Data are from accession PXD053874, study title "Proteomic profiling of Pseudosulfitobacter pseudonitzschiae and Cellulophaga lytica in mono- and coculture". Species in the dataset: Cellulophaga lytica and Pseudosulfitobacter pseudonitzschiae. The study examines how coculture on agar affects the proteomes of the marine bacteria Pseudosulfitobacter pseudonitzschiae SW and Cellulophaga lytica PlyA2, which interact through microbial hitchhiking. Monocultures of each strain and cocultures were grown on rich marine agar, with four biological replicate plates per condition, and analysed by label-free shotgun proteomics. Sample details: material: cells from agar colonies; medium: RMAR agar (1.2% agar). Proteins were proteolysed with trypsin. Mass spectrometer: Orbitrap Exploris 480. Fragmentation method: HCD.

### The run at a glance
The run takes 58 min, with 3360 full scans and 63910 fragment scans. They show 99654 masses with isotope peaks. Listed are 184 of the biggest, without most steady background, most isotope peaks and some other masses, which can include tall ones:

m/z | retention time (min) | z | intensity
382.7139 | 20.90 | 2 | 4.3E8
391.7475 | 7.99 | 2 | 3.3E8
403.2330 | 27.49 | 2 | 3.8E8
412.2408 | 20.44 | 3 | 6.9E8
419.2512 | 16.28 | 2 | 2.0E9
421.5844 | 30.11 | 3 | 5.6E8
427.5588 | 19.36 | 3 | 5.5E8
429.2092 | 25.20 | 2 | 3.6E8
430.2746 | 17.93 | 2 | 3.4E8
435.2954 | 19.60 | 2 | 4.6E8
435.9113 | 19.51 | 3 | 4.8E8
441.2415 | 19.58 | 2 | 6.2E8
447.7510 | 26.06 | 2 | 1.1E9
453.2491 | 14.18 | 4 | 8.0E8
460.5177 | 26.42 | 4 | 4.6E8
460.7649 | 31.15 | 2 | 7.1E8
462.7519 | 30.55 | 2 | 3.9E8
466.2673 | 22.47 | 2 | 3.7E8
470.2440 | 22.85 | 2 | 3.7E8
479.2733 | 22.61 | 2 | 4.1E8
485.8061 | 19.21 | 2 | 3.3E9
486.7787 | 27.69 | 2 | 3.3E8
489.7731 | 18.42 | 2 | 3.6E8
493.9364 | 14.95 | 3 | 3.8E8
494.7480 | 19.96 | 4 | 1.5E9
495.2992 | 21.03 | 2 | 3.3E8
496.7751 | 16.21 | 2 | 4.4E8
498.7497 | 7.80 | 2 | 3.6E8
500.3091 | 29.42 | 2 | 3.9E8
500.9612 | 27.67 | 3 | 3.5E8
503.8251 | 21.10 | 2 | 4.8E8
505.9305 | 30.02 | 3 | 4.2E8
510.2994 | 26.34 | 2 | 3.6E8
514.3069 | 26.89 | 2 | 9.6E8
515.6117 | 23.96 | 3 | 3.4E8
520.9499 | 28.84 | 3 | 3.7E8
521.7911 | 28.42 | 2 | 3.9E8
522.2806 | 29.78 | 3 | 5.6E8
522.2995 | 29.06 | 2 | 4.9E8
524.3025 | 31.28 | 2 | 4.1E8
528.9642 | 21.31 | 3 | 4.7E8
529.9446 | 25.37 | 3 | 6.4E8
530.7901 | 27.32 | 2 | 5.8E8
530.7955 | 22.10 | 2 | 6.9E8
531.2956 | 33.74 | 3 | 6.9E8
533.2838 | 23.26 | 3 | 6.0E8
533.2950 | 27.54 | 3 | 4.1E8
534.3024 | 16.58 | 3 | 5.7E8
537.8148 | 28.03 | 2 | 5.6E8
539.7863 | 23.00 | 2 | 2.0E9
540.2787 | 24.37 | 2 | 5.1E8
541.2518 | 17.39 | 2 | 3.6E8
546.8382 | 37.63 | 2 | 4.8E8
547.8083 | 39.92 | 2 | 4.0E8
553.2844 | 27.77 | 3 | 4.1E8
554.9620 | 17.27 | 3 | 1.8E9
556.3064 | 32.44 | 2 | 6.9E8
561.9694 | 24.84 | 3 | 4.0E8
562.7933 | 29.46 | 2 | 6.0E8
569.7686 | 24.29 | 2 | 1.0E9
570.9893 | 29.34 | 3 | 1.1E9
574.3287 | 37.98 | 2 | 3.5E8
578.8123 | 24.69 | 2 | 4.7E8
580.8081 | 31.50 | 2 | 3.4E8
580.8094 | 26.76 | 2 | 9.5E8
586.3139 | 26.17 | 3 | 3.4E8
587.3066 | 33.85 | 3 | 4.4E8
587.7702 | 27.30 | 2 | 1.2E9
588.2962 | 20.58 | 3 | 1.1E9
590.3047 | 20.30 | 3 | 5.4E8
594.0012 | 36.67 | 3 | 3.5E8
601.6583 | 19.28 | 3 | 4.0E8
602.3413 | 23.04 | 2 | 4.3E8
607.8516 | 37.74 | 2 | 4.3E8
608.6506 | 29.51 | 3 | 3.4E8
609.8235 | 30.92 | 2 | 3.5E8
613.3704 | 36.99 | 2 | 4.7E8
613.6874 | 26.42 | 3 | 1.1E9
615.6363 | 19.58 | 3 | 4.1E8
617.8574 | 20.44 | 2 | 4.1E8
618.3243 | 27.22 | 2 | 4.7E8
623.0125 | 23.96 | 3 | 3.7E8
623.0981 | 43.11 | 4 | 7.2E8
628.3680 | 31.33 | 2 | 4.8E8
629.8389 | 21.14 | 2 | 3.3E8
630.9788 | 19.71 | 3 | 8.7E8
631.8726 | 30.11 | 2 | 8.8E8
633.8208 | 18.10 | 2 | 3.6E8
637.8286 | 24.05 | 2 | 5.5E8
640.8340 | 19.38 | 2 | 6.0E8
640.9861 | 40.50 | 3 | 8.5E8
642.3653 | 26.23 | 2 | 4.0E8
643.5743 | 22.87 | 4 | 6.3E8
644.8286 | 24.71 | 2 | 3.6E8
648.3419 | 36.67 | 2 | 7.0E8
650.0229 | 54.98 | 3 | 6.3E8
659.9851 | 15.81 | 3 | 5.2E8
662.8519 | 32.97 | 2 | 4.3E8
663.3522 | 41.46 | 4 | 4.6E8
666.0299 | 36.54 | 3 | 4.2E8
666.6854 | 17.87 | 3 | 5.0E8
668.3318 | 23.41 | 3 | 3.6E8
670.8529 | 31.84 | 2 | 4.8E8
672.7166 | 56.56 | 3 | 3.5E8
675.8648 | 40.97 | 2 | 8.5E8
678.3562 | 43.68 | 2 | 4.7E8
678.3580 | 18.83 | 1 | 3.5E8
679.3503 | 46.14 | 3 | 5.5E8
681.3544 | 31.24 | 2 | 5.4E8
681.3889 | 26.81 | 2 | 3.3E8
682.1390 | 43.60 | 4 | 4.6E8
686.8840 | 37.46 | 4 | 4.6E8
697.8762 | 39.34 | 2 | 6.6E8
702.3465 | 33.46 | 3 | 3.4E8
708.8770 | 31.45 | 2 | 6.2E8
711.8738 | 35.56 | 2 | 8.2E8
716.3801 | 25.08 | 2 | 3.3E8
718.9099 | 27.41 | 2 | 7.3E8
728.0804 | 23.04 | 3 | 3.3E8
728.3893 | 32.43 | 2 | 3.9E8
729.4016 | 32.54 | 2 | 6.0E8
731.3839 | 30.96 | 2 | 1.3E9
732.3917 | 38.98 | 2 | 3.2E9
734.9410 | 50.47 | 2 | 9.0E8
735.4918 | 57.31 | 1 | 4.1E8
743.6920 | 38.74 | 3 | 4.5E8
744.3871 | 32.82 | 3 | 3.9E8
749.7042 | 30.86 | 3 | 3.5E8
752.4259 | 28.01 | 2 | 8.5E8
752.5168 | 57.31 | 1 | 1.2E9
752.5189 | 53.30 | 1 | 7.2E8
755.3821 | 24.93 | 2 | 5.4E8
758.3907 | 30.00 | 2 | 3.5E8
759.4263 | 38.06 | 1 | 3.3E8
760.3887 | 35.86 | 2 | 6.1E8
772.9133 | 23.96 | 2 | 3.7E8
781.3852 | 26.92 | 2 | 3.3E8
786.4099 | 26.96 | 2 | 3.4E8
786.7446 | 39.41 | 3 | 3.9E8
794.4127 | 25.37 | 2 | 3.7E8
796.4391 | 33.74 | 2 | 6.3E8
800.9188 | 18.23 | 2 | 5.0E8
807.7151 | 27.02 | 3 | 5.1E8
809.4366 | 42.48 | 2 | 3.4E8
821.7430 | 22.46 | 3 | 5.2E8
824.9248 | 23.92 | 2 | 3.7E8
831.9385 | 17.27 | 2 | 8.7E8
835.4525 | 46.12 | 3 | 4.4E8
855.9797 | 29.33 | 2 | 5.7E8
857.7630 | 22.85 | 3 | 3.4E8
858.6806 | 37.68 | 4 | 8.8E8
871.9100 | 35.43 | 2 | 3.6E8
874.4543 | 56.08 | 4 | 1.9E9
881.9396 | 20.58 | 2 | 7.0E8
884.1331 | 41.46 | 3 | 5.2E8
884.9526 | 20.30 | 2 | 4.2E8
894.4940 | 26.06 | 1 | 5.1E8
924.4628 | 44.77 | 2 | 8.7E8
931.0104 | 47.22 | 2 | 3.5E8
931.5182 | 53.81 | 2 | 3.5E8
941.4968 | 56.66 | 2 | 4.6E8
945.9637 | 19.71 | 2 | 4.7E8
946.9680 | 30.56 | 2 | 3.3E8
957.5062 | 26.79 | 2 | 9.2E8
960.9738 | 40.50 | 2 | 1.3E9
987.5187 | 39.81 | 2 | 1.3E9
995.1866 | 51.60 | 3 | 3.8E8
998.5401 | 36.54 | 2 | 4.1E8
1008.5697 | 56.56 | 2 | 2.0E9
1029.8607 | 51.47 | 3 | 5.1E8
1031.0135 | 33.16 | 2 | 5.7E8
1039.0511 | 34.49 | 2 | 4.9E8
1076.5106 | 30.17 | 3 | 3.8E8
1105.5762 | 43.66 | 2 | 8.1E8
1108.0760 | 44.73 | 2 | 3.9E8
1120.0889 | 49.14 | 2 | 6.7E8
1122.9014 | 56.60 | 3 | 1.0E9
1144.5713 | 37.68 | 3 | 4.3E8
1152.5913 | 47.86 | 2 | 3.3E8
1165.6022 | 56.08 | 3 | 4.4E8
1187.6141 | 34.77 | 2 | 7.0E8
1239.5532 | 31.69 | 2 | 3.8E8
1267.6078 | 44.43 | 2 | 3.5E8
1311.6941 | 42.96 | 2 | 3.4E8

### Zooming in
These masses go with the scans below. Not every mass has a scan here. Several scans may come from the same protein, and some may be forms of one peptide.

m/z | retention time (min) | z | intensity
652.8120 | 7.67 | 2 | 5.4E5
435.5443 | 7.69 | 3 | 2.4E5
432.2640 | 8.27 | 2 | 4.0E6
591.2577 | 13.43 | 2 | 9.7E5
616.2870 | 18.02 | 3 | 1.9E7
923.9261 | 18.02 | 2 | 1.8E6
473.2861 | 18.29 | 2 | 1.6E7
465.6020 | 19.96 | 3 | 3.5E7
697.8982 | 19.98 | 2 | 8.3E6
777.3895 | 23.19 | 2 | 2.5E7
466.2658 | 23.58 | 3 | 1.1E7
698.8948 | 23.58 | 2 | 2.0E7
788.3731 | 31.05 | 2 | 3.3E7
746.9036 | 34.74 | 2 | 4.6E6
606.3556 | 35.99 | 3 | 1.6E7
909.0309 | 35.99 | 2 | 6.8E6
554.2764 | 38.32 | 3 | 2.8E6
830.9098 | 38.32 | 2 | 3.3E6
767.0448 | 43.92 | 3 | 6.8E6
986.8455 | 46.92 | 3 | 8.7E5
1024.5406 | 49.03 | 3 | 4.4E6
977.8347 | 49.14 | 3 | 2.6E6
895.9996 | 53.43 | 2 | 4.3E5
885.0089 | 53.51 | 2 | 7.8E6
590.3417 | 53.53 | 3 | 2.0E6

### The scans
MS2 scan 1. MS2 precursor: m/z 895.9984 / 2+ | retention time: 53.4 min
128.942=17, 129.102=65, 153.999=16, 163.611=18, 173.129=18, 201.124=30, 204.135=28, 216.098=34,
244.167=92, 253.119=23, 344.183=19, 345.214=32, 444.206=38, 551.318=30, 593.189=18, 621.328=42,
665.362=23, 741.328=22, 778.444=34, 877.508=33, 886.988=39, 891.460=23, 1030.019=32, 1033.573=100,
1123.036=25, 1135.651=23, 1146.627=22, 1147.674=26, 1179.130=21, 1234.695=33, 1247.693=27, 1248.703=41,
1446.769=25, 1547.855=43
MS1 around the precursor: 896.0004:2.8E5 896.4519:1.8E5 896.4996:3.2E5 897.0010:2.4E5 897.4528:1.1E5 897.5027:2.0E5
Ions assigned: 244.167 (y2) | 345.214 (y3) | 1135.651 (y11) | 1234.695 (y12) | 216.098 (b3) | 444.206 (b5) | 1446.769 (b15) | 1547.855 (b16) | 129.102 (y1-H2O) | 886.988 (prec-H2O(2+))
Possible sequences:
* SGAIDIVIVDSVAALTPK, carrying a sodium ion in place of a proton (+21.982 Da) at an undetermined site - 40%
Source protein: Protein RecA (recA, F0RHY0), if the peptide is right

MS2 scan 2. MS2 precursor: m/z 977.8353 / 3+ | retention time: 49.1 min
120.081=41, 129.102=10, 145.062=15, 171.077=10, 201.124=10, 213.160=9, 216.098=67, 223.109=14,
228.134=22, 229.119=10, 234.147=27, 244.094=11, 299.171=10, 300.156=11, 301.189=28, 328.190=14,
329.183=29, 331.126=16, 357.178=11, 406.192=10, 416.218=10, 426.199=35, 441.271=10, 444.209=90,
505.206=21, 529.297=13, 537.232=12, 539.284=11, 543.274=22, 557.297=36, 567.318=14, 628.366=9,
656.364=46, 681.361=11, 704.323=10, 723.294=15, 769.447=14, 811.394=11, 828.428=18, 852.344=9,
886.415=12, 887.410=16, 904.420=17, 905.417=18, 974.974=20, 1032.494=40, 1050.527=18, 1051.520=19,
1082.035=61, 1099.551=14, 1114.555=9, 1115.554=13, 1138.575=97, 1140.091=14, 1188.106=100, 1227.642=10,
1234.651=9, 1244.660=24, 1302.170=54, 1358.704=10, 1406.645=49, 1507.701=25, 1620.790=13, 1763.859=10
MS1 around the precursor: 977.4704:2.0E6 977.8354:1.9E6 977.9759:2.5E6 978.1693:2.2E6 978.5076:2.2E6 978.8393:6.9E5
Ions assigned: 234.147 (y2) | 406.192 (y4) | 537.232 (y5) | 723.294 (y7) | 852.344 (y8) | 1406.645 (y13) | 1507.701 (y14) | 1620.790 (y15) | 974.974 (y19(2+)) | 1032.494 (y20(2+)) | 1082.035 (y21(2+)) | 1138.575 (y22(2+)) | 1188.106 (y23(2+)) | 1244.660 (y24(2+)) | 1302.170 (y25(2+)) | 1358.704 (y26(2+)) | 145.062 (b2) | 216.098 (b3) | 329.183 (b4) | 444.209 (b5) | 557.297 (b6) | 656.364 (b7) | 769.447 (b8) | 129.102 (y1-H2O) | 426.199 (b5-H2O) | 539.284 (b6-H2O) | 301.189 (a4) | 416.218 (a5) | 529.297 (a6) | 628.366 (a7) | 201.124 (internal ID-CO) | 213.160 (internal IV) | 229.119 (internal ID) | 300.156 (internal AID) | 328.190 (internal DIV) | 357.178 (internal GAID) | 441.271 (internal IDIV)
Possible sequences:
* SGAIDIVIVDSVAALTPKSEIEGEMGDSK - 99%
Source protein: Protein RecA (recA, F0RHY0)

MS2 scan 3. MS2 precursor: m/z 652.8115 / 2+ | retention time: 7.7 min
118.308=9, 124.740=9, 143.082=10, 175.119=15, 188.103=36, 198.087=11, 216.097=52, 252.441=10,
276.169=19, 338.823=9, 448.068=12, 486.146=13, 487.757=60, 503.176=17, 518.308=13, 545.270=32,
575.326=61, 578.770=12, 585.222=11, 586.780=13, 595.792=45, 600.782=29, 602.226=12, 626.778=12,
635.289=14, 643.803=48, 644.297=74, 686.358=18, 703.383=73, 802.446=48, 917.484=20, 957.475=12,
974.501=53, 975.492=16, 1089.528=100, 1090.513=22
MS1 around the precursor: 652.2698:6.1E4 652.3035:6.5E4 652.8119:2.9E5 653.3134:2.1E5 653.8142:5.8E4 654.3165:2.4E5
Ions assigned: 175.119 (y1) | 276.169 (y2) | 518.308 (y4) | 575.326 (y5) | 703.383 (y6) | 802.446 (y7) | 917.484 (y8) | 974.501 (y9) | 487.757 (y9(2+)) | 1089.528 (y10) | 545.270 (y10(2+)) | 595.792 (y11(2+)) | 216.097 (b2) | 503.176 (b5) | 686.358 (y6-NH3) | 957.475 (y9-NH3) | 586.780 (y11-H2O(2+)) | 198.087 (b2-H2O) | 486.146 (b5-NH3) | 585.222 (b6-NH3) | 188.103 (a2) | 643.803 (prec-H2O(2+)) | 644.297 (prec-NH3(2+))
Possible sequences:
* NTDGDVQGNKTR - 90%
Source protein: Protein RecA (recA, F0RHY0)

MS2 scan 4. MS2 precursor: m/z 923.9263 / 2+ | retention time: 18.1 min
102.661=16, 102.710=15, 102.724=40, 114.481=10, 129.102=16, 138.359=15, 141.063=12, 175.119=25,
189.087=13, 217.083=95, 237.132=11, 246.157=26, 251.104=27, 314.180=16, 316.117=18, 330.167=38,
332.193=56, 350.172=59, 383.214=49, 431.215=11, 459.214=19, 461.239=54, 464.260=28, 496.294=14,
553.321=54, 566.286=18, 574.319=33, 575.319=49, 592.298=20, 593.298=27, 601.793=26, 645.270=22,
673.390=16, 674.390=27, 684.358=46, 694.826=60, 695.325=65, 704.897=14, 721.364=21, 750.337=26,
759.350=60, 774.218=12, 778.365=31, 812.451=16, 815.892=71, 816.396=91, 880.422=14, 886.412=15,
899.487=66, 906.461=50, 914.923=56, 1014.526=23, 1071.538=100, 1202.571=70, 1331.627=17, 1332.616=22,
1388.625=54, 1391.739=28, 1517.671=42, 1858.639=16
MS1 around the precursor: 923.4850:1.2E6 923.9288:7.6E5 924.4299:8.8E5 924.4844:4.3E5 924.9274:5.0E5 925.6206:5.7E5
Ions assigned: 175.119 (y1) | 246.157 (y2) | 383.214 (y3) | 496.294 (y4) | 553.321 (y5) | 684.358 (y6) | 812.451 (y7) | 899.487 (y8) | 1014.526 (y9) | 1071.538 (y10) | 1202.571 (y11) | 601.793 (y11(2+)) | 1331.627 (y12) | 1388.625 (y13) | 694.826 (y13(2+)) | 1517.671 (y14) | 759.350 (y14(2+)) | 815.892 (y15(2+)) | 880.422 (y16(2+)) | 217.083 (b2) | 330.167 (b3) | 459.214 (b4) | 645.270 (b6) | 750.337 (y14-H2O(2+)) | 189.087 (a2) | 431.215 (a4) | 914.923 (prec-H2O(2+)) | 316.117 (internal EGE) | 695.325 (y13(2+) M+1) | 816.396 (y15(2+) M+1)
Possible sequences:
* SEIEGEMGDSKMGLHAR - 99%
Source protein: Protein RecA (recA, F0RHY0)

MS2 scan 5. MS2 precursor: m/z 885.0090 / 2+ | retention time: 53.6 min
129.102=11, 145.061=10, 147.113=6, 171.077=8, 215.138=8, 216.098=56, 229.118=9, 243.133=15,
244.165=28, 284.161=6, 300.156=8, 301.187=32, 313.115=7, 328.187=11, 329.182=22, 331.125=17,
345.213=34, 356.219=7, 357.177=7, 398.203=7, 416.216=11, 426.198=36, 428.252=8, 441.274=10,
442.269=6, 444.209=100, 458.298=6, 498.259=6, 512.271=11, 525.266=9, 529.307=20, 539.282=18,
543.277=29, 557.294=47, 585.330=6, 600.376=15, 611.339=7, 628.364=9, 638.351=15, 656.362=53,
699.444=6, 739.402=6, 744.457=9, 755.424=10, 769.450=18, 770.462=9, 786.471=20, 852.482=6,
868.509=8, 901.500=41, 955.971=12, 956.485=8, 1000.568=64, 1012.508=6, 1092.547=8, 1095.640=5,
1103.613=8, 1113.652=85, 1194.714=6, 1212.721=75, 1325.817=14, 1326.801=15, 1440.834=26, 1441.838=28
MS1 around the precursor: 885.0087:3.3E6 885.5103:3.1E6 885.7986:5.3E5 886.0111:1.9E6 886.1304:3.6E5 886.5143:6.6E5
Compared with scan 2, this peptide measures about 1162.48 Da lighter. The peaks in common include scan 2's b2, b3, b4, b5, b6, b7 and b8. Shifted by that mass: that scan's y13 to 244.165 (y2 here), y14 to 345.213 (y3 here), y15 to 458.298 (y4 here).
Ions assigned: 147.113 (y1) | 244.165 (y2) | 345.213 (y3) | 458.298 (y4) | 600.376 (y6) | 699.444 (y7) | 786.471 (y8) | 901.500 (y9) | 1000.568 (y10) | 1113.652 (y11) | 1212.721 (y12) | 1325.817 (y13) | 1440.834 (y14) | 145.061 (b2) | 216.098 (b3) | 329.182 (b4) | 444.209 (b5) | 557.294 (b6) | 656.362 (b7) | 769.450 (b8) | 868.509 (b9) | 129.102 (y1-H2O) | 328.187 (y3-NH3) | 441.274 (y4-NH3) | 1095.640 (y11-H2O) | 1194.714 (y12-H2O) | 426.198 (b5-H2O) | 539.282 (b6-H2O) | 638.351 (b7-H2O) | 301.187 (a4) | 416.216 (a5) | 628.364 (a7) | 215.138 (internal LT) | 229.118 (internal ID) | 300.156 (internal AID) | 357.177 (internal GAID) | 1441.838 (y14 M+1)
Possible sequences:
* SGAIDIVIVDSVAALTPK - 99%
Source protein: Protein RecA (recA, F0RHY0)

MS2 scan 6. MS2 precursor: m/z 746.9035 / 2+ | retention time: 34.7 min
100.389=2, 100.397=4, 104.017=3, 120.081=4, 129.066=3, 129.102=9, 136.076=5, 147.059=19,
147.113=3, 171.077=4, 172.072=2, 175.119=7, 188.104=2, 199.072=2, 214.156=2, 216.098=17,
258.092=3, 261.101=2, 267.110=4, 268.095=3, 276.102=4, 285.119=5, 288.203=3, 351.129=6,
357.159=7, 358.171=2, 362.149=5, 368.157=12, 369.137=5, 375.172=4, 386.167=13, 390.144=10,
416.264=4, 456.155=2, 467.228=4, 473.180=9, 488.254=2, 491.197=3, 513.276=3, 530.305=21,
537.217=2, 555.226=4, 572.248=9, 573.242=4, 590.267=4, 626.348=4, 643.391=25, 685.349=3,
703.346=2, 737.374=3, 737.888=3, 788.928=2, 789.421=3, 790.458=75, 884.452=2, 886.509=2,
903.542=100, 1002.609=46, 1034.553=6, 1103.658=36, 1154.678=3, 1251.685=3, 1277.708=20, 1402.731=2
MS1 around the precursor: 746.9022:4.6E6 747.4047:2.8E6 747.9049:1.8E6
Ions assigned: 175.119 (y1) | 288.203 (y2) | 416.264 (y3) | 530.305 (y4) | 643.391 (y5) | 790.458 (y6) | 903.542 (y7) | 1002.609 (y8) | 1103.658 (y9) | 1277.708 (y10) | 216.098 (b2) | 390.144 (b3) | 491.197 (b4) | 590.267 (b5) | 703.346 (b6) | 513.276 (y4-NH3) | 886.509 (y7-NH3) | 199.072 (b2-NH3) | 473.180 (b4-H2O) | 572.248 (b5-H2O) | 188.104 (a2) | 362.149 (a3) | 258.092 (internal C[+71.0371]T-H2O) | 276.102 (internal C[+71.0371]T) | 357.159 (internal C[+71.0371]TV-H2O) | 375.172 (internal C[+71.0371]TV) | 488.254 (internal C[+71.0371]TVI) | 120.081 (imm F)
Possible sequences:
* TNC[+71.0371]TVIFINQLR - 90%
Source protein: Protein RecA (recA, F0RHY0)

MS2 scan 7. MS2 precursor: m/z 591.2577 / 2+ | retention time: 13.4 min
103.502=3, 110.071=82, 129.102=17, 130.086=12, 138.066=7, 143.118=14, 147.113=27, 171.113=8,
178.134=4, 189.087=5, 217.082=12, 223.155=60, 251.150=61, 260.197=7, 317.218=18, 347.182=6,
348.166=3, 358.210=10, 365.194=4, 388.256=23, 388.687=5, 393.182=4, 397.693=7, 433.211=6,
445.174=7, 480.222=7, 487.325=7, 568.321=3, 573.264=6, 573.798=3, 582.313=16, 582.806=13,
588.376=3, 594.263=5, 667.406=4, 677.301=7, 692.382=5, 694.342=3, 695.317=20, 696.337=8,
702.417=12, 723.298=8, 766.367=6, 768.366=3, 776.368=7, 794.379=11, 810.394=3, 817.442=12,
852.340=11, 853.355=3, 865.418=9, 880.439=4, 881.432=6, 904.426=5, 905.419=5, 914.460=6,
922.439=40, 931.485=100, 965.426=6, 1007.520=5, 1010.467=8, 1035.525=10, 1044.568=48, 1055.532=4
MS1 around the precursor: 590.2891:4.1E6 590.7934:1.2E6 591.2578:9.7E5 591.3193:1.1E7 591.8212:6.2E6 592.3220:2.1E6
Against scan 4, the neutral mass is about 665.34 Da lighter. The peaks in common include scan 4's b2. Moved by the same mass: scan 4's y7 to 147.113 (y1 here), y13 to 723.298 (y7 here), y14 to 852.340 (y8 here).
Ions assigned: 147.113 (y1) | 723.298 (y7) | 852.340 (y8) | 965.426 (y9) | 217.082 (b2) | 129.102 (y1-H2O) | 130.086 (y1-NH3) | 189.087 (a2)
Possible sequences:
* SEIEGEMGDSK - 90%
Source protein: Protein RecA (recA, F0RHY0)
Probably mixed in: HLNDNTVAGIK (2+, m/z 591.32): 251.150 (b2) | 260.197 (y2) | 317.218 (y3) | 365.194 (b3) | 388.256 (y4) | 480.222 (b4) | 487.325 (y5) | 588.376 (y6) | 594.263 (b5) | 702.417 (y7) | 794.379 (b7) | 817.442 (y8) | 865.418 (b8) | 922.439 (b9) | 931.485 (y9) | 1035.525 (b10) | 1044.568 (y10)

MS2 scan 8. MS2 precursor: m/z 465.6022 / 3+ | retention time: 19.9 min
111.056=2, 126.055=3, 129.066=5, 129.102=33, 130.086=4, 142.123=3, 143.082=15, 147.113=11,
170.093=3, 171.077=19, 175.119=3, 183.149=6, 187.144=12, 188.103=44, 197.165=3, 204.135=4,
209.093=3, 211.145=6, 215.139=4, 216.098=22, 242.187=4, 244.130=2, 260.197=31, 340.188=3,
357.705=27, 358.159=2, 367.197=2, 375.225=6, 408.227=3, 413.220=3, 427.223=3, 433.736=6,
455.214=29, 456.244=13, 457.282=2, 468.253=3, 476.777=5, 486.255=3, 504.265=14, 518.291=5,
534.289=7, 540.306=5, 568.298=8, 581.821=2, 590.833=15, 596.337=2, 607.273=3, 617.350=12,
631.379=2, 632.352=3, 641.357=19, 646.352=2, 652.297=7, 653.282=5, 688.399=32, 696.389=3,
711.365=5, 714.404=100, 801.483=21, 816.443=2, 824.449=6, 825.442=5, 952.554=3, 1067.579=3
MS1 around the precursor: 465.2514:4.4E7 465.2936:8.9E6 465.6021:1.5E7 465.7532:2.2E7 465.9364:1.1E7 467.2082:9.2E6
Ions assigned: 147.113 (y1) | 204.135 (y2) | 367.197 (y3) | 468.253 (y4) | 596.337 (y5) | 711.365 (y6) | 824.449 (y7) | 952.554 (y8) | 476.777 (y8(2+)) | 1067.579 (y9) | 534.289 (y9(2+)) | 590.833 (y10(2+)) | 641.357 (y11(2+)) | 215.139 (b2) | 129.102 (y1-H2O) | 130.086 (y1-NH3) | 581.821 (y10-H2O(2+)) | 632.352 (y11-H2O(2+)) | 187.144 (a2)
Possible sequences:
* LTLDKLDKTYGK - 99%
Source protein: Protein RecA (recA, F0RHY0)
Probably mixed in: NTPIEDLK (2+, m/z 465.25): 216.098 (b2) | 260.197 (y2) | 375.225 (y3) | 504.265 (y4) | 617.350 (y5) | 714.404 (y6)

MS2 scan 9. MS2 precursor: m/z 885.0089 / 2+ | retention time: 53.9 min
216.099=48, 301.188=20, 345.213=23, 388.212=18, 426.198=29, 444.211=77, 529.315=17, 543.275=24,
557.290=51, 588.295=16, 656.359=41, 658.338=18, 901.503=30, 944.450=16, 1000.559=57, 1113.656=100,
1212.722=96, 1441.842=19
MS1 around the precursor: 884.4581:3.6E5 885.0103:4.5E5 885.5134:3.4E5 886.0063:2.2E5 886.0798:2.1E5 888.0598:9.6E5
The same precursor as scan 5 and at about the same time. Recurring here: that scan's b5, b6, b7, y3, y9, y10, y11 and y12.
Ions assigned: 345.213 (y3) | 901.503 (y9) | 1000.559 (y10) | 1113.656 (y11) | 1212.722 (y12) | 216.099 (b3) | 444.211 (b5) | 557.290 (b6) | 656.359 (b7) | 426.198 (b5-H2O)
Possible sequences:
* SGAIDIVIVDSVAALTPK - 90%
Source protein: Protein RecA (recA, F0RHY0)

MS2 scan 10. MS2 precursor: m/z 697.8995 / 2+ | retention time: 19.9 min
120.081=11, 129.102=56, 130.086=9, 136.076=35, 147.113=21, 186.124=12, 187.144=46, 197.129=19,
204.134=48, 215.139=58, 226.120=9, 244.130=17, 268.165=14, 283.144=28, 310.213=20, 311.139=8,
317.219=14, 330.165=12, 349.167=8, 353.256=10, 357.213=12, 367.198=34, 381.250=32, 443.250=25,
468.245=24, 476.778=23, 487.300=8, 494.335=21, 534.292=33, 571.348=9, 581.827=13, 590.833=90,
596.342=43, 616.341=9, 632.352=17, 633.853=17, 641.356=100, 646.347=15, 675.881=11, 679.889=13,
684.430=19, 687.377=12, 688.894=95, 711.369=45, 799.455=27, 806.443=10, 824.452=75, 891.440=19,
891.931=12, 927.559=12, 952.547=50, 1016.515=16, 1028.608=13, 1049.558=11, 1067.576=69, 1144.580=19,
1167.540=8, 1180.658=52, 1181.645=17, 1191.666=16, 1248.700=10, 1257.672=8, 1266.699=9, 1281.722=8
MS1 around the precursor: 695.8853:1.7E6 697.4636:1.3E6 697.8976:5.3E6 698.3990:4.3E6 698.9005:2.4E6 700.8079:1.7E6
The same neutral mass as scan 8, in a different charge state and at about the same time. Shared peaks include that scan's y6, y7, y8, y8(2+), y9, y9(2+), y10(2+) and y11(2+).
Ions assigned: 147.113 (y1) | 204.134 (y2) | 367.198 (y3) | 468.245 (y4) | 596.342 (y5) | 711.369 (y6) | 824.452 (y7) | 952.547 (y8) | 476.778 (y8(2+)) | 1067.576 (y9) | 534.292 (y9(2+)) | 1180.658 (y10) | 590.833 (y10(2+)) | 641.356 (y11(2+)) | 215.139 (b2) | 443.250 (b4) | 571.348 (b5) | 684.430 (b6) | 799.455 (b7) | 927.559 (b8) | 1028.608 (b9) | 1191.666 (b10) | 129.102 (y1-H2O) | 130.086 (y1-NH3) | 186.124 (y2-H2O) | 806.443 (y7-H2O) | 1049.558 (y9-H2O) | 581.827 (y10-H2O(2+)) | 632.352 (y11-H2O(2+)) | 197.129 (b2-H2O) | 310.213 (b3-H2O) | 187.144 (a2) | 688.894 (prec-H2O(2+)) | 244.130 (internal DK) | 330.165 (internal TLD) | 357.213 (internal LDK) | 136.076 (imm Y)
Possible sequences:
* LTLDKLDKTYGK - 99%
Source protein: Protein RecA (recA, F0RHY0)

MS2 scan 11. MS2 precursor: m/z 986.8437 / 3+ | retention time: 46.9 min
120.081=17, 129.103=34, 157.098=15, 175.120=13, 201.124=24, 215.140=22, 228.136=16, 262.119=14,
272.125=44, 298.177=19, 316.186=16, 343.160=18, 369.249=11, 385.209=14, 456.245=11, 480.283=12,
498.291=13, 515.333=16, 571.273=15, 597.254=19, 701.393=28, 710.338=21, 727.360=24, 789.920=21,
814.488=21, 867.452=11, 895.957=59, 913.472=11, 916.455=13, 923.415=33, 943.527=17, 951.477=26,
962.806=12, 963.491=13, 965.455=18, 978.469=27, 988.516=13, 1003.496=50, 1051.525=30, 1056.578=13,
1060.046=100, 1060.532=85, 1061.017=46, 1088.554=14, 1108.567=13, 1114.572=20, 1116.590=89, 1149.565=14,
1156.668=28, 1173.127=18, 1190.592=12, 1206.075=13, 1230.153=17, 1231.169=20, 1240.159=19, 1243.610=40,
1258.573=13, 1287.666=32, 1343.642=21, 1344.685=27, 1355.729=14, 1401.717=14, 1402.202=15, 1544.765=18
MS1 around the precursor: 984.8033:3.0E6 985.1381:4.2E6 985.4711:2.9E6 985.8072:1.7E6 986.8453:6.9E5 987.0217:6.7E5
Ions assigned: 175.120 (y1) | 515.333 (y4) | 701.393 (y6) | 814.488 (y7) | 943.527 (y8) | 789.920 (y14(2+)) | 895.957 (y16(2+)) | 1003.496 (y18(2+)) | 1060.046 (y19(2+)) | 1116.590 (y20(2+)) | 1173.127 (y21(2+)) | 1230.153 (y22(2+)) | 1287.666 (y23(2+)) | 1401.717 (y25(2+)) | 157.098 (b2) | 272.125 (b3) | 385.209 (b4) | 727.360 (b7) | 916.455 (b17(2+)) | 951.477 (y17-NH3(2+)) | 1051.525 (y19-NH3(2+)) | 597.254 (b6-NH3) | 710.338 (b7-NH3) | 129.103 (a2) | 201.124 (internal IS) | 228.136 (internal NL) | 343.160 (internal IDN) | 456.245 (internal IDNL)
Possible sequences:
* GVDIDNLIISQPDHGEQALEIADNLIR - 99%
Source protein: Protein RecA (recA, F0RHY0)

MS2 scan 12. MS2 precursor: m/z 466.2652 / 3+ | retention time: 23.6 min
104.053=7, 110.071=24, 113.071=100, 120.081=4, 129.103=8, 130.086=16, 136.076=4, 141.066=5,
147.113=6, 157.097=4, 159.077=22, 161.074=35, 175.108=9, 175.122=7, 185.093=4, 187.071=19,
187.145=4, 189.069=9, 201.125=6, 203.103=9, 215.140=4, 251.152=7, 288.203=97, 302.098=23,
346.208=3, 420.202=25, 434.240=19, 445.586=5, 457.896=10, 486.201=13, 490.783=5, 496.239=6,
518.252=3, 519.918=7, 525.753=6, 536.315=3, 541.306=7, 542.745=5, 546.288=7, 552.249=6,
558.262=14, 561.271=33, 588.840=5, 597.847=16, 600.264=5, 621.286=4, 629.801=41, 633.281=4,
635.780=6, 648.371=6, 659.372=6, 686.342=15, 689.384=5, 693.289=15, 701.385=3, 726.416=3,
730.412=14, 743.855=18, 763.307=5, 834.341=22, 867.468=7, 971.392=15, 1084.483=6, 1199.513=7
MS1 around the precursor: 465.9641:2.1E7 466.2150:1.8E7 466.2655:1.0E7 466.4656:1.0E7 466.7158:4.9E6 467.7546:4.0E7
Ions assigned: 147.113 (y1) | 346.208 (y3) | 546.288 (y5) | 659.372 (y6) | 730.412 (y7) | 867.468 (y8) | 434.240 (y8(2+)) | 490.783 (y9(2+)) | 541.306 (y10(2+)) | 597.847 (y11(2+)) | 648.371 (y12(2+)) | 203.103 (b2) | 129.103 (y1-H2O) | 130.086 (y1-NH3) | 588.840 (y11-H2O(2+)) | 185.093 (b2-H2O) | 175.108 (a2) | 110.071 (imm H)
Possible sequences:
* TTLTLHAIAEAQK - 99%
Source protein: Protein RecA (recA, F0RHY0)

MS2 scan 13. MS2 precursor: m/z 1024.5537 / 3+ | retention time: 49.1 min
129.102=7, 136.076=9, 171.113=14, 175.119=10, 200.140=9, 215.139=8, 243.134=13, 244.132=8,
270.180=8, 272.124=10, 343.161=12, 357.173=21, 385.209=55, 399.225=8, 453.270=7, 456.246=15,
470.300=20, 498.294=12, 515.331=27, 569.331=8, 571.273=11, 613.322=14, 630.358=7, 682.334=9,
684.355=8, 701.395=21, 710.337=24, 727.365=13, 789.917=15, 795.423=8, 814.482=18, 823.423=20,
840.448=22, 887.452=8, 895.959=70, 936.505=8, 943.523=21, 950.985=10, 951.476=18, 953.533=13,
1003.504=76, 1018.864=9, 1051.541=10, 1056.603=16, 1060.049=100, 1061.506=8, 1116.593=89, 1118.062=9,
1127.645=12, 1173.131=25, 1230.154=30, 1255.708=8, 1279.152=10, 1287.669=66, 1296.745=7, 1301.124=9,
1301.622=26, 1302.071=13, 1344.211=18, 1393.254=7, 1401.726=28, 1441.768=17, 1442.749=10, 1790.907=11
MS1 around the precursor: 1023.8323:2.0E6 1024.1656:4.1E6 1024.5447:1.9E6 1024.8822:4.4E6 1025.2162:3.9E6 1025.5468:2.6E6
Against scan 11, the neutral mass is about 113.13 Da heavier. Recurring here: that scan's y16(2+), y18(2+), y19(2+), y20(2+), y21(2+), y22(2+), y23(2+) and y25(2+).
Ions assigned: 175.119 (y1) | 515.331 (y4) | 630.358 (y5) | 701.395 (y6) | 814.482 (y7) | 943.523 (y8) | 1056.603 (y9) | 1127.645 (y10) | 1255.708 (y11) | 1441.768 (y13) | 789.917 (y14(2+)) | 1790.907 (y16) | 895.959 (y16(2+)) | 1003.504 (y18(2+)) | 1060.049 (y19(2+)) | 1116.593 (y20(2+)) | 1173.131 (y21(2+)) | 1230.154 (y22(2+)) | 1287.669 (y23(2+)) | 1344.211 (y24(2+)) | 1401.726 (y25(2+)) | 171.113 (b2) | 270.180 (b3) | 385.209 (b4) | 498.294 (b5) | 613.322 (b6) | 727.365 (b7) | 840.448 (b8) | 953.533 (b9) | 1279.152 (b24(2+)) | 887.452 (y16-NH3(2+)) | 950.985 (y17-H2O(2+)) | 951.476 (y17-NH3(2+)) | 1051.541 (y19-NH3(2+)) | 1442.749 (y26-NH3(2+)) | 710.337 (b7-NH3) | 823.423 (b8-NH3) | 936.505 (b9-NH3) | 470.300 (a5) | 1018.864 (prec-NH3(3+)) | 215.139 (internal LE-CO) | 243.134 (internal LE) | 272.124 (internal GVD) | 343.161 (internal IDN) | 456.246 (internal IDNL)
Possible sequences:
* LGVDIDNLIISQPDHGEQALEIADNLIR - 90%
Source protein: Protein RecA (recA, F0RHY0)

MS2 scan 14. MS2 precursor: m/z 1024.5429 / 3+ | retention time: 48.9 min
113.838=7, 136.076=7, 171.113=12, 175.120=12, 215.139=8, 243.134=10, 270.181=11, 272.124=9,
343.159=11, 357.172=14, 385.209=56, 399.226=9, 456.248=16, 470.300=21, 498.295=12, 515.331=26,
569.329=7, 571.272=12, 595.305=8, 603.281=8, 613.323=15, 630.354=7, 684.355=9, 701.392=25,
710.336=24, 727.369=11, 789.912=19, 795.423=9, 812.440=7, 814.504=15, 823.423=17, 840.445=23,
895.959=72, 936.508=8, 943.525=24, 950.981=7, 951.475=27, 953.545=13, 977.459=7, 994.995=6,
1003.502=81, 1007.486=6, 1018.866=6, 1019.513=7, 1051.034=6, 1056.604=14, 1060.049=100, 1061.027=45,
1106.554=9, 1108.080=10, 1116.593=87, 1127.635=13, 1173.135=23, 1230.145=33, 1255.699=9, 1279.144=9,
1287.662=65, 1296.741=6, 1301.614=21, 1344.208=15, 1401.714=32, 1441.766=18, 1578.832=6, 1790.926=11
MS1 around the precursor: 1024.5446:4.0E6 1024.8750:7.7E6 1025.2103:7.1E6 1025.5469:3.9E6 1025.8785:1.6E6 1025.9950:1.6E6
Same precursor as scan 13 and at about the same time. Shared peaks include that scan's y18(2+), y19(2+), y20(2+), y21(2+), y22(2+), y23(2+), y24(2+) and y25(2+).
Ions assigned: 175.120 (y1) | 515.331 (y4) | 630.354 (y5) | 701.392 (y6) | 943.525 (y8) | 1056.604 (y9) | 1127.635 (y10) | 1255.699 (y11) | 1441.766 (y13) | 1578.832 (y14) | 789.912 (y14(2+)) | 1790.926 (y16) | 895.959 (y16(2+)) | 1003.502 (y18(2+)) | 1060.049 (y19(2+)) | 1116.593 (y20(2+)) | 1173.135 (y21(2+)) | 1230.145 (y22(2+)) | 1287.662 (y23(2+)) | 1344.208 (y24(2+)) | 1401.714 (y25(2+)) | 171.113 (b2) | 270.181 (b3) | 385.209 (b4) | 498.295 (b5) | 613.323 (b6) | 727.369 (b7) | 840.445 (b8) | 953.545 (b9) | 1279.144 (b24(2+)) | 684.355 (y6-NH3) | 399.226 (y7-NH3(2+)) | 950.981 (y17-H2O(2+)) | 951.475 (y17-NH3(2+)) | 994.995 (y18-NH3(2+)) | 1051.034 (y19-H2O(2+)) | 1108.080 (y20-NH3(2+)) | 595.305 (b6-H2O) | 710.336 (b7-NH3) | 823.423 (b8-NH3) | 936.508 (b9-NH3) | 470.300 (a5) | 1018.866 (prec-NH3(3+)) | 215.139 (internal LE-CO) | 243.134 (internal LE) | 272.124 (internal GVD) | 343.159 (internal IDN) | 456.248 (internal IDNL)
Possible sequences:
* LGVDIDNLIISQPDHGEQALEIADNLIR - 99%
Source protein: Protein RecA (recA, F0RHY0)

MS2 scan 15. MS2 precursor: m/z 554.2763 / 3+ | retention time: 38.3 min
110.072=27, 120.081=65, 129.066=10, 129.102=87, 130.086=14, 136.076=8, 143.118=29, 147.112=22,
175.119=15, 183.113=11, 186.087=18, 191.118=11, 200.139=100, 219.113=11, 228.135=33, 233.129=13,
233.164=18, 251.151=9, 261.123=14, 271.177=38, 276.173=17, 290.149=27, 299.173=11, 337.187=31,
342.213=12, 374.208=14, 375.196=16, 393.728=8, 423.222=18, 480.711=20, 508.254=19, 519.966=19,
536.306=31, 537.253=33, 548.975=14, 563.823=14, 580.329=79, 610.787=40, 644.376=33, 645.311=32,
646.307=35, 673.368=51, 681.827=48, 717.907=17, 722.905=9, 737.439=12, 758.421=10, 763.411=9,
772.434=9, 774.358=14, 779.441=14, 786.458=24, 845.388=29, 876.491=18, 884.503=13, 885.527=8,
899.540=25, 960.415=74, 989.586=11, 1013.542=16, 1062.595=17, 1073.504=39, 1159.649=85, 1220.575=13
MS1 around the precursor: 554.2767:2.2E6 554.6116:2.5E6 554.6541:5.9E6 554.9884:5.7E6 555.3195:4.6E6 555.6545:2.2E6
Ions assigned: 175.119 (y1) | 290.149 (y2) | 219.113 (y3(2+)) | 508.254 (y4) | 645.311 (y5) | 774.358 (y6) | 845.388 (y7) | 960.415 (y8) | 480.711 (y8(2+)) | 1073.504 (y9) | 537.253 (y9(2+)) | 1220.575 (y10) | 610.787 (y10(2+)) | 646.307 (y11(2+)) | 681.827 (y12(2+)) | 129.066 (b2) | 186.087 (b3) | 299.173 (b4) | 271.177 (a4) | 110.072 (imm H) | 120.081 (imm F)
Possible sequences:
* AGGIAAFIDAEHAFDR - 99%
Source protein: Protein RecA (recA, F0RHY0)
Probably mixed in: NLFKPYLIHLFEK (3+, m/z 554.65): 147.112 (y1) | 228.135 (b2) | 423.222 (y3) | 536.306 (y4) | 673.368 (y5) | 763.411 (b6) | 899.540 (y7) | 989.586 (b8) | 1062.595 (y8) | 1159.649 (y9)

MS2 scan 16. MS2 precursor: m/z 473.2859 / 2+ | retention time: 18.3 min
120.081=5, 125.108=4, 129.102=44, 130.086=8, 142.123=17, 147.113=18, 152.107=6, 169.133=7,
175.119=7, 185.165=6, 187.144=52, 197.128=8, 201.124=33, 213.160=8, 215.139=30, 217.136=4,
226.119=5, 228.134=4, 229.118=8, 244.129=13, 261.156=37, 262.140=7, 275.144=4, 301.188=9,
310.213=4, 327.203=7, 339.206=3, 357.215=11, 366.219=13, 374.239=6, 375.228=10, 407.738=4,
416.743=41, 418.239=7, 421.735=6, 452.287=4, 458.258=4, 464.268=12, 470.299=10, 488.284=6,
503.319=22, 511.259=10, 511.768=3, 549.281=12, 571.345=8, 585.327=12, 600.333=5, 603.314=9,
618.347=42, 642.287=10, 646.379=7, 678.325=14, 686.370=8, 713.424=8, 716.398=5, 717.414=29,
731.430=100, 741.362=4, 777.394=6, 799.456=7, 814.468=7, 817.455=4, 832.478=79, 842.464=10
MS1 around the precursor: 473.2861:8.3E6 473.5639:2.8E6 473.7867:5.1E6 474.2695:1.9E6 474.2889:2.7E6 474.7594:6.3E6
Relative to scan 10, this peptide measures about 449.23 Da lighter. Recurring here: that scan's b2, b5, b7 and y1. Shifted by that mass: scan 10's y6 to 262.140 (y2 here), y7 to 375.228 (y3 here), y8 to 503.319 (y4 here), y9 to 618.347 (y5 here), y10 to 731.430 (y6 here).
Ions assigned: 147.113 (y1) | 262.140 (y2) | 375.228 (y3) | 503.319 (y4) | 618.347 (y5) | 731.430 (y6) | 366.219 (y6(2+)) | 832.478 (y7) | 416.743 (y7(2+)) | 215.139 (b2) | 571.345 (b5) | 799.456 (b7) | 129.102 (y1-H2O) | 130.086 (y1-NH3) | 244.129 (y2-H2O) | 357.215 (y3-H2O) | 600.333 (y5-H2O) | 713.424 (y6-H2O) | 814.468 (y7-H2O) | 407.738 (y7-H2O(2+)) | 197.128 (b2-H2O) | 310.213 (b3-H2O) | 187.144 (a2) | 201.124 (internal LD-CO) | 229.118 (internal LD) | 458.258 (internal TLDK) | 470.299 (internal LDKL)
Possible sequences:
* LTLDKLDK - 99%
Source protein: Protein RecA (recA, F0RHY0)

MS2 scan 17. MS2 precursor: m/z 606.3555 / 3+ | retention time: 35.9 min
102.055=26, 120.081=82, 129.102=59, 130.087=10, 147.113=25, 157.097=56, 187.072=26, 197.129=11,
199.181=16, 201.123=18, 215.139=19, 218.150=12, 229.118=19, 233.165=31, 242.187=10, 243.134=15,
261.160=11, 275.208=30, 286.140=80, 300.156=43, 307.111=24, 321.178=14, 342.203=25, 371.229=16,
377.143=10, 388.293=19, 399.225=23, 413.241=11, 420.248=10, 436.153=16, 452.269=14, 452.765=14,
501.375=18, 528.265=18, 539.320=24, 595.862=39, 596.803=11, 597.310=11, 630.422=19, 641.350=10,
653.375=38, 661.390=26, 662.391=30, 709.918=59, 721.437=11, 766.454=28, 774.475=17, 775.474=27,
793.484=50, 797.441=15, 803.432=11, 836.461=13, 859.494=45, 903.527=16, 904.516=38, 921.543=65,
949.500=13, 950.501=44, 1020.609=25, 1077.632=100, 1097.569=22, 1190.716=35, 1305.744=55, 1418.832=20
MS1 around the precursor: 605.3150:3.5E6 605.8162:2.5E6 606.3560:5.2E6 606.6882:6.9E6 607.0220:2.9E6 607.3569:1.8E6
Ions assigned: 147.113 (y1) | 275.208 (y2) | 388.293 (y3) | 501.375 (y4) | 630.422 (y5) | 793.484 (y6) | 921.543 (y7) | 1020.609 (y8) | 1077.632 (y9) | 539.320 (y9(2+)) | 1190.716 (y10) | 595.862 (y10(2+)) | 1305.744 (y11) | 653.375 (y11(2+)) | 1418.832 (y12) | 709.918 (y12(2+)) | 766.454 (y13(2+)) | 859.494 (y15(2+)) | 157.097 (b2) | 286.140 (b3) | 399.225 (b4) | 797.441 (b8) | 130.087 (y1-NH3) | 775.474 (y6-H2O) | 903.527 (y7-H2O) | 904.516 (y7-NH3) | 452.269 (y7-H2O(2+)) | 452.765 (y7-NH3(2+)) | 129.102 (a2) | 371.229 (a4) | 187.072 (internal GE) | 201.123 (internal LD-CO) | 215.139 (internal EI-CO) | 229.118 (internal LD) | 242.187 (internal IK) | 243.134 (internal EI) | 300.156 (internal GEI) | 342.203 (internal ILD) | 413.241 (internal GEIL) | 102.055 (imm E)
Possible sequences:
* VGEILDLGVQYEIIKK - 99%
Source protein: Protein RecA (recA, F0RHY0)

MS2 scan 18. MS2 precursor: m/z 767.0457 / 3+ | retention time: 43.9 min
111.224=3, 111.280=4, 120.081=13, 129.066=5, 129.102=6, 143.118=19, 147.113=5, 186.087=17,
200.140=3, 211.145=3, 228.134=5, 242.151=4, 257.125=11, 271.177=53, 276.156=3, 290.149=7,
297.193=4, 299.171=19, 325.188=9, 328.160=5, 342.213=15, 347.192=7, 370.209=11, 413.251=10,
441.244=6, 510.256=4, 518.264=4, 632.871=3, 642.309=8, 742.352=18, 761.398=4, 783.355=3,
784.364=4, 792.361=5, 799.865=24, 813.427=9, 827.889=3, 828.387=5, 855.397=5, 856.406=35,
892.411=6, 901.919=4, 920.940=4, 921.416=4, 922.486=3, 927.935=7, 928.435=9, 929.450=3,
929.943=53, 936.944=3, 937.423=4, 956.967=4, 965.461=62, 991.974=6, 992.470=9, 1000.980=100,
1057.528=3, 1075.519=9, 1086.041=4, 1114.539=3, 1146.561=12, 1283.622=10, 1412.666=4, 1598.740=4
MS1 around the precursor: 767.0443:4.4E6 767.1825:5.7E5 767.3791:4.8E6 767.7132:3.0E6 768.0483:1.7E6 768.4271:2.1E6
Against scan 15, this peptide measures about 638.31 Da heavier. Recurring here: that scan's b2, b3 and b4. Shifted by that mass: scan 15's y1 to 813.427 (y6 here), y4 to 1146.561 (y9 here), y5 to 1283.622 (y10 here), y6 to 1412.666 (y11 here), y8 to 1598.740 (y13 here).
Ions assigned: 147.113 (y1) | 276.156 (y2) | 347.192 (y3) | 510.256 (y4) | 813.427 (y6) | 1075.519 (y8) | 1146.561 (y9) | 1283.622 (y10) | 642.309 (y10(2+)) | 1412.666 (y11) | 742.352 (y12(2+)) | 1598.740 (y13) | 799.865 (y13(2+)) | 856.406 (y14(2+)) | 929.943 (y15(2+)) | 965.461 (y16(2+)) | 1000.980 (y17(2+)) | 1057.528 (y18(2+)) | 1086.041 (y19(2+)) | 1114.539 (y20(2+)) | 129.066 (b2) | 186.087 (b3) | 299.171 (b4) | 370.209 (b5) | 441.244 (b6) | 129.102 (y1-H2O) | 920.940 (y15-H2O(2+)) | 991.974 (y17-H2O(2+)) | 992.470 (y17-NH3(2+)) | 271.177 (a4) | 342.213 (a5) | 413.251 (a6) | 228.134 (internal GGI) | 242.151 (internal GIA) | 290.149 (internal AAF) | 120.081 (imm F)
Possible sequences:
* AGGIAAFIDAEHAFDRFYAEK - 99%
Source protein: Protein RecA (recA, F0RHY0)

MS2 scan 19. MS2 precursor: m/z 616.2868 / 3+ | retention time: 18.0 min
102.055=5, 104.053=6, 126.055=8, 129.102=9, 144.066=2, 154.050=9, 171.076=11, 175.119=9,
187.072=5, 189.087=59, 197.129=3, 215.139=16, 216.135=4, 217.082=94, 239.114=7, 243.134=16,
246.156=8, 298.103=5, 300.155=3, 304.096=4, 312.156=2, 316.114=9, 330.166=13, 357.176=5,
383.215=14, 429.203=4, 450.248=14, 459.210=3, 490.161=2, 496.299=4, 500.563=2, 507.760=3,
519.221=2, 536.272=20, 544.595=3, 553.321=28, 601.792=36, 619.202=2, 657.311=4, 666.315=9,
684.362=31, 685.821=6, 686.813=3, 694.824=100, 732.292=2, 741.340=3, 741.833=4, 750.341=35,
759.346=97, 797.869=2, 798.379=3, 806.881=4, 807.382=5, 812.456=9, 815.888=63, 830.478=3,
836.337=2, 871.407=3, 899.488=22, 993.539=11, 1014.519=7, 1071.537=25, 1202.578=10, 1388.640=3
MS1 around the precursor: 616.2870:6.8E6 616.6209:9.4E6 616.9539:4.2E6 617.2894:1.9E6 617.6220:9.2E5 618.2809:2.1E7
The same neutral mass as scan 4, at another charge and at about the same time. Shared peaks include that scan's y9, y10, y11, y11(2+), y13, y13(2+), y14(2+) and y15(2+).
Ions assigned: 175.119 (y1) | 246.156 (y2) | 383.215 (y3) | 496.299 (y4) | 553.321 (y5) | 684.362 (y6) | 812.456 (y7) | 899.488 (y8) | 450.248 (y8(2+)) | 1014.519 (y9) | 507.760 (y9(2+)) | 1071.537 (y10) | 536.272 (y10(2+)) | 1202.578 (y11) | 601.792 (y11(2+)) | 666.315 (y12(2+)) | 1388.640 (y13) | 694.824 (y13(2+)) | 759.346 (y14(2+)) | 815.888 (y15(2+)) | 217.082 (b2) | 330.166 (b3) | 459.210 (b4) | 657.311 (y12-H2O(2+)) | 685.821 (y13-H2O(2+)) | 750.341 (y14-H2O(2+)) | 806.881 (y15-H2O(2+)) | 807.382 (y15-NH3(2+)) | 871.407 (y16-H2O(2+)) | 312.156 (b3-H2O) | 189.087 (a2) | 187.072 (internal EG) | 215.139 (internal EI-CO) | 216.135 (internal SK) | 243.134 (internal EI) | 298.103 (internal EGE-H2O) | 300.155 (internal IEG) | 304.096 (internal MGD) | 316.114 (internal EGE) | 102.055 (imm E) | 104.053 (imm M)
Possible sequences:
* SEIEGEMGDSKMGLHAR - 99%
Source protein: Protein RecA (recA, F0RHY0)

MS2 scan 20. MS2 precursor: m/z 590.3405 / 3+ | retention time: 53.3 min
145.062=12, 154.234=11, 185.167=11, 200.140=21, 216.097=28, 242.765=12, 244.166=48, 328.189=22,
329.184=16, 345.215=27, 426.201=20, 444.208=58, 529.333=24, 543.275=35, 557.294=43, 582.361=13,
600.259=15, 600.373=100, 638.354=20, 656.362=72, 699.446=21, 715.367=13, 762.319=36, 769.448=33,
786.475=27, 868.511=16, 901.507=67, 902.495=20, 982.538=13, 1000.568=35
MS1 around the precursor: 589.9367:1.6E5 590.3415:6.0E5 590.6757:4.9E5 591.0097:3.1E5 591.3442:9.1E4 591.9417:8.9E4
The same neutral mass as scan 9, at another charge. Recurring here: scan 9's b3, b5, b6, b7, y3, y9 and y10.
Ions assigned: 244.166 (y2) | 345.215 (y3) | 529.333 (y5) | 600.373 (y6) | 699.446 (y7) | 786.475 (y8) | 901.507 (y9) | 1000.568 (y10) | 145.062 (b2) | 216.097 (b3) | 329.184 (b4) | 444.208 (b5) | 557.294 (b6) | 656.362 (b7) | 769.448 (b8) | 868.511 (b9) | 328.189 (y3-NH3) | 582.361 (y6-H2O) | 426.201 (b5-H2O) | 638.354 (b7-H2O)
Possible sequences:
* SGAIDIVIVDSVAALTPK - 99%
Source protein: Protein RecA (recA, F0RHY0)

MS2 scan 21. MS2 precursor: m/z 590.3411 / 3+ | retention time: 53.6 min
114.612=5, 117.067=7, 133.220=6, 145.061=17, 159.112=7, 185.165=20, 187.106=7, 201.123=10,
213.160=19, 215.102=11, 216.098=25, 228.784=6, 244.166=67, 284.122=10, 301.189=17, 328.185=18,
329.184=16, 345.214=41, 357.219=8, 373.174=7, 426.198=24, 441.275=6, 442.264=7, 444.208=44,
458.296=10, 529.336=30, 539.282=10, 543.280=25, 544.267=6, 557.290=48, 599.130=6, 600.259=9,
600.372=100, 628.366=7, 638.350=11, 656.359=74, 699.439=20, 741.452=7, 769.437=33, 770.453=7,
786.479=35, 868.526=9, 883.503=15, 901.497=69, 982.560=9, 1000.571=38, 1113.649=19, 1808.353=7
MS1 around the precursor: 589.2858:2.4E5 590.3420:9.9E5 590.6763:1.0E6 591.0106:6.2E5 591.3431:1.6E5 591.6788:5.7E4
The same neutral mass as scan 9, at another charge and at about the same time. Recurring here: scan 9's b3, b5, b6, b7, y3, y9, y10 and y11.
Ions assigned: 244.166 (y2) | 345.214 (y3) | 458.296 (y4) | 529.336 (y5) | 600.372 (y6) | 699.439 (y7) | 786.479 (y8) | 901.497 (y9) | 1000.571 (y10) | 1113.649 (y11) | 145.061 (b2) | 216.098 (b3) | 329.184 (b4) | 444.208 (b5) | 557.290 (b6) | 656.359 (b7) | 769.437 (b8) | 868.526 (b9) | 328.185 (y3-NH3) | 441.275 (y4-NH3) | 883.503 (y9-H2O) | 982.560 (y10-H2O) | 426.198 (b5-H2O) | 539.282 (b6-H2O) | 638.350 (b7-H2O) | 117.067 (a2) | 301.189 (a4) | 628.366 (a7) | 741.452 (a8) | 185.165 (internal IV-CO) | 213.160 (internal IV) | 215.102 (internal VD) | 373.174 (internal DSVA)
Possible sequences:
* SGAIDIVIVDSVAALTPK - 99%
Source protein: Protein RecA (recA, F0RHY0)

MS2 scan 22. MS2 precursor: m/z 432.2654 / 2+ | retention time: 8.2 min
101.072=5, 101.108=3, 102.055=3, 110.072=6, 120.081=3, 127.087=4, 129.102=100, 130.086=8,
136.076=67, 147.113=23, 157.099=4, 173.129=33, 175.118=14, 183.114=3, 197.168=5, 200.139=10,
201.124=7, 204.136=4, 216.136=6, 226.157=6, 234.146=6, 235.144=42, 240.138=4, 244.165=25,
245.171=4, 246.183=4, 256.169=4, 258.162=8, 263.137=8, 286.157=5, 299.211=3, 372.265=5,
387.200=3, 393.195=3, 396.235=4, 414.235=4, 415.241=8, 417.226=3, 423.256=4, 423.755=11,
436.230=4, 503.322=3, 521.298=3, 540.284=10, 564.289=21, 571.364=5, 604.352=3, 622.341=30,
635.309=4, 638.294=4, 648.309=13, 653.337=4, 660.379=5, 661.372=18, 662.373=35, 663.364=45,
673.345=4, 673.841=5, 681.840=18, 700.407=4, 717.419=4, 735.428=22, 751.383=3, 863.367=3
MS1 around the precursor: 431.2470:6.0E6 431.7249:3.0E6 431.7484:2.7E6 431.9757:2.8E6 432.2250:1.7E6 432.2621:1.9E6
Ions assigned: 147.113 (y1) | 234.146 (y2) | 521.298 (y5) | 622.341 (y6) | 735.428 (y7) | 717.419 (b7) | 129.102 (y1-H2O) | 130.086 (y1-NH3) | 216.136 (y2-H2O) | 101.108 (a1) | 423.256 (prec-H2O(2+)) | 423.755 (prec-NH3(2+))
Possible sequences:
* KLTSSISK - 99%
Source protein: Protein RecA (recA, F0RHY0)

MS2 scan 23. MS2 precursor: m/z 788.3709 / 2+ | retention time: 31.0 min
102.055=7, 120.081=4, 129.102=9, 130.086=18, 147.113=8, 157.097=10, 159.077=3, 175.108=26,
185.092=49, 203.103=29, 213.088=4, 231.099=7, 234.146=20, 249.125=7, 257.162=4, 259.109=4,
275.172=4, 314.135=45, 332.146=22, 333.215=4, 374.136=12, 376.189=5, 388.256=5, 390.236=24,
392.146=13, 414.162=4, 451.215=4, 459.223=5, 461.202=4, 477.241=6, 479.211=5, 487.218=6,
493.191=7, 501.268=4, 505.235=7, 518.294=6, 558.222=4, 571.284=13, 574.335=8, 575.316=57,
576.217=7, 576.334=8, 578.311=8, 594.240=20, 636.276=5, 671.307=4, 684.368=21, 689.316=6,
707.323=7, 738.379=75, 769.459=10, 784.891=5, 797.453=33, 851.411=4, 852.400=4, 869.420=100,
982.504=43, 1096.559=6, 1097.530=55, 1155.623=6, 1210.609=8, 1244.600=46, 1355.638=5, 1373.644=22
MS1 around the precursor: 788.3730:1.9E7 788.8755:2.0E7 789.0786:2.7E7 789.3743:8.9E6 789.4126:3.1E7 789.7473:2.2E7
Ions assigned: 147.113 (y1) | 234.146 (y2) | 333.215 (y3) | 390.236 (y4) | 518.294 (y5) | 575.316 (y6) | 738.379 (y7) | 869.420 (y8) | 982.504 (y9) | 1097.530 (y10) | 1244.600 (y11) | 1373.644 (y12) | 203.103 (b2) | 332.146 (b3) | 479.211 (b4) | 594.240 (b5) | 707.323 (b6) | 129.102 (y1-H2O) | 130.086 (y1-NH3) | 501.268 (y5-NH3) | 851.411 (y8-H2O) | 852.400 (y8-NH3) | 1355.638 (y12-H2O) | 185.092 (b2-H2O) | 314.135 (b3-H2O) | 461.202 (b4-H2O) | 689.316 (b6-H2O) | 175.108 (a2) | 157.097 (internal GV) | 213.088 (internal TE-H2O) | 231.099 (internal TE) | 374.136 (internal EFD-H2O) | 376.189 (internal FDI) | 392.146 (internal EFD) | 493.191 (internal TEFD) | 102.055 (imm E) | 120.081 (imm F)
Possible sequences:
* TTEFDIMYGQGVSK - 99%
Source protein: Protein RecA (recA, F0RHY0)
Probably mixed in: RIEGDIIPSDNPNEQIWIQK (3+, m/z 789.08): 275.172 (y2) | 388.256 (y3) | 571.284 (b5) | 574.335 (y4) | 684.368 (b6) | 797.453 (b7) | 1096.559 (b10) | 1155.623 (y9) | 1210.609 (b11)

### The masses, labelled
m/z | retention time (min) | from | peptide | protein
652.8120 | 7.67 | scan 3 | NTDGDVQGNKTR | recA
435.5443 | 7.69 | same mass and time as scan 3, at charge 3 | NTDGDVQGNKTR | recA
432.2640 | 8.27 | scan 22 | KLTSSISK | recA
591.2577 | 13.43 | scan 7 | SEIEGEMGDSK | recA
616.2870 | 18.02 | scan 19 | SEIEGEMGDSKMGLHAR | recA
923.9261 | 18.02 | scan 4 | SEIEGEMGDSKMGLHAR | recA
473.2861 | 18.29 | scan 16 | LTLDKLDK | recA
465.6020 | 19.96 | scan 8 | LTLDKLDKTYGK | recA
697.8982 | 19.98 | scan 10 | LTLDKLDKTYGK | recA
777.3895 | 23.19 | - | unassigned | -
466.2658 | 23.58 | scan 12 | TTLTLHAIAEAQK | recA
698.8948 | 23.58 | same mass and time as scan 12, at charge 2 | TTLTLHAIAEAQK | recA
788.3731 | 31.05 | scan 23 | TTEFDIMYGQGVSK | recA
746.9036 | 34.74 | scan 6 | TNC[+71.0371]TVIFINQLR | recA
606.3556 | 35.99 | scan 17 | VGEILDLGVQYEIIKK | recA
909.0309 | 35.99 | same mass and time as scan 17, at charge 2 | VGEILDLGVQYEIIKK | recA
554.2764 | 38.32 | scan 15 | AGGIAAFIDAEHAFDR | recA
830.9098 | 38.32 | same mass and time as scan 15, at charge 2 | AGGIAAFIDAEHAFDR | recA
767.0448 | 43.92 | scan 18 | AGGIAAFIDAEHAFDRFYAEK | recA
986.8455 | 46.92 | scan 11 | GVDIDNLIISQPDHGEQALEIADNLIR | recA
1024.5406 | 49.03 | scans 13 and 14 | LGVDIDNLIISQPDHGEQALEIADNLIR | recA
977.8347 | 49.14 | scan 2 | SGAIDIVIVDSVAALTPKSEIEGEMGDSK | recA
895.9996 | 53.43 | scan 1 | SGAIDIVIVDSVAALTPK with a sodium ion in place of a proton (+21.982 Da); the site is not settled (only a guess) | recA, if the peptide is right
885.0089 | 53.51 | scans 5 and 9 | SGAIDIVIVDSVAALTPK | recA
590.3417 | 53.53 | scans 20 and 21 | SGAIDIVIVDSVAALTPK | recA

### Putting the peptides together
- Scans 2, 3, 4, 5, 6, 7, 8, 9, 10, 11, 12, 13, 14, 15, 16, 17, 18, 19, 20, 21, 22 and 23: 16 peptides of Protein RecA (recA, F0RHY0). These scans cover residues 33-44, 94-190, 198-217, 254-265 and 279-308 of its 354 residues. Scan 1 may belong here too.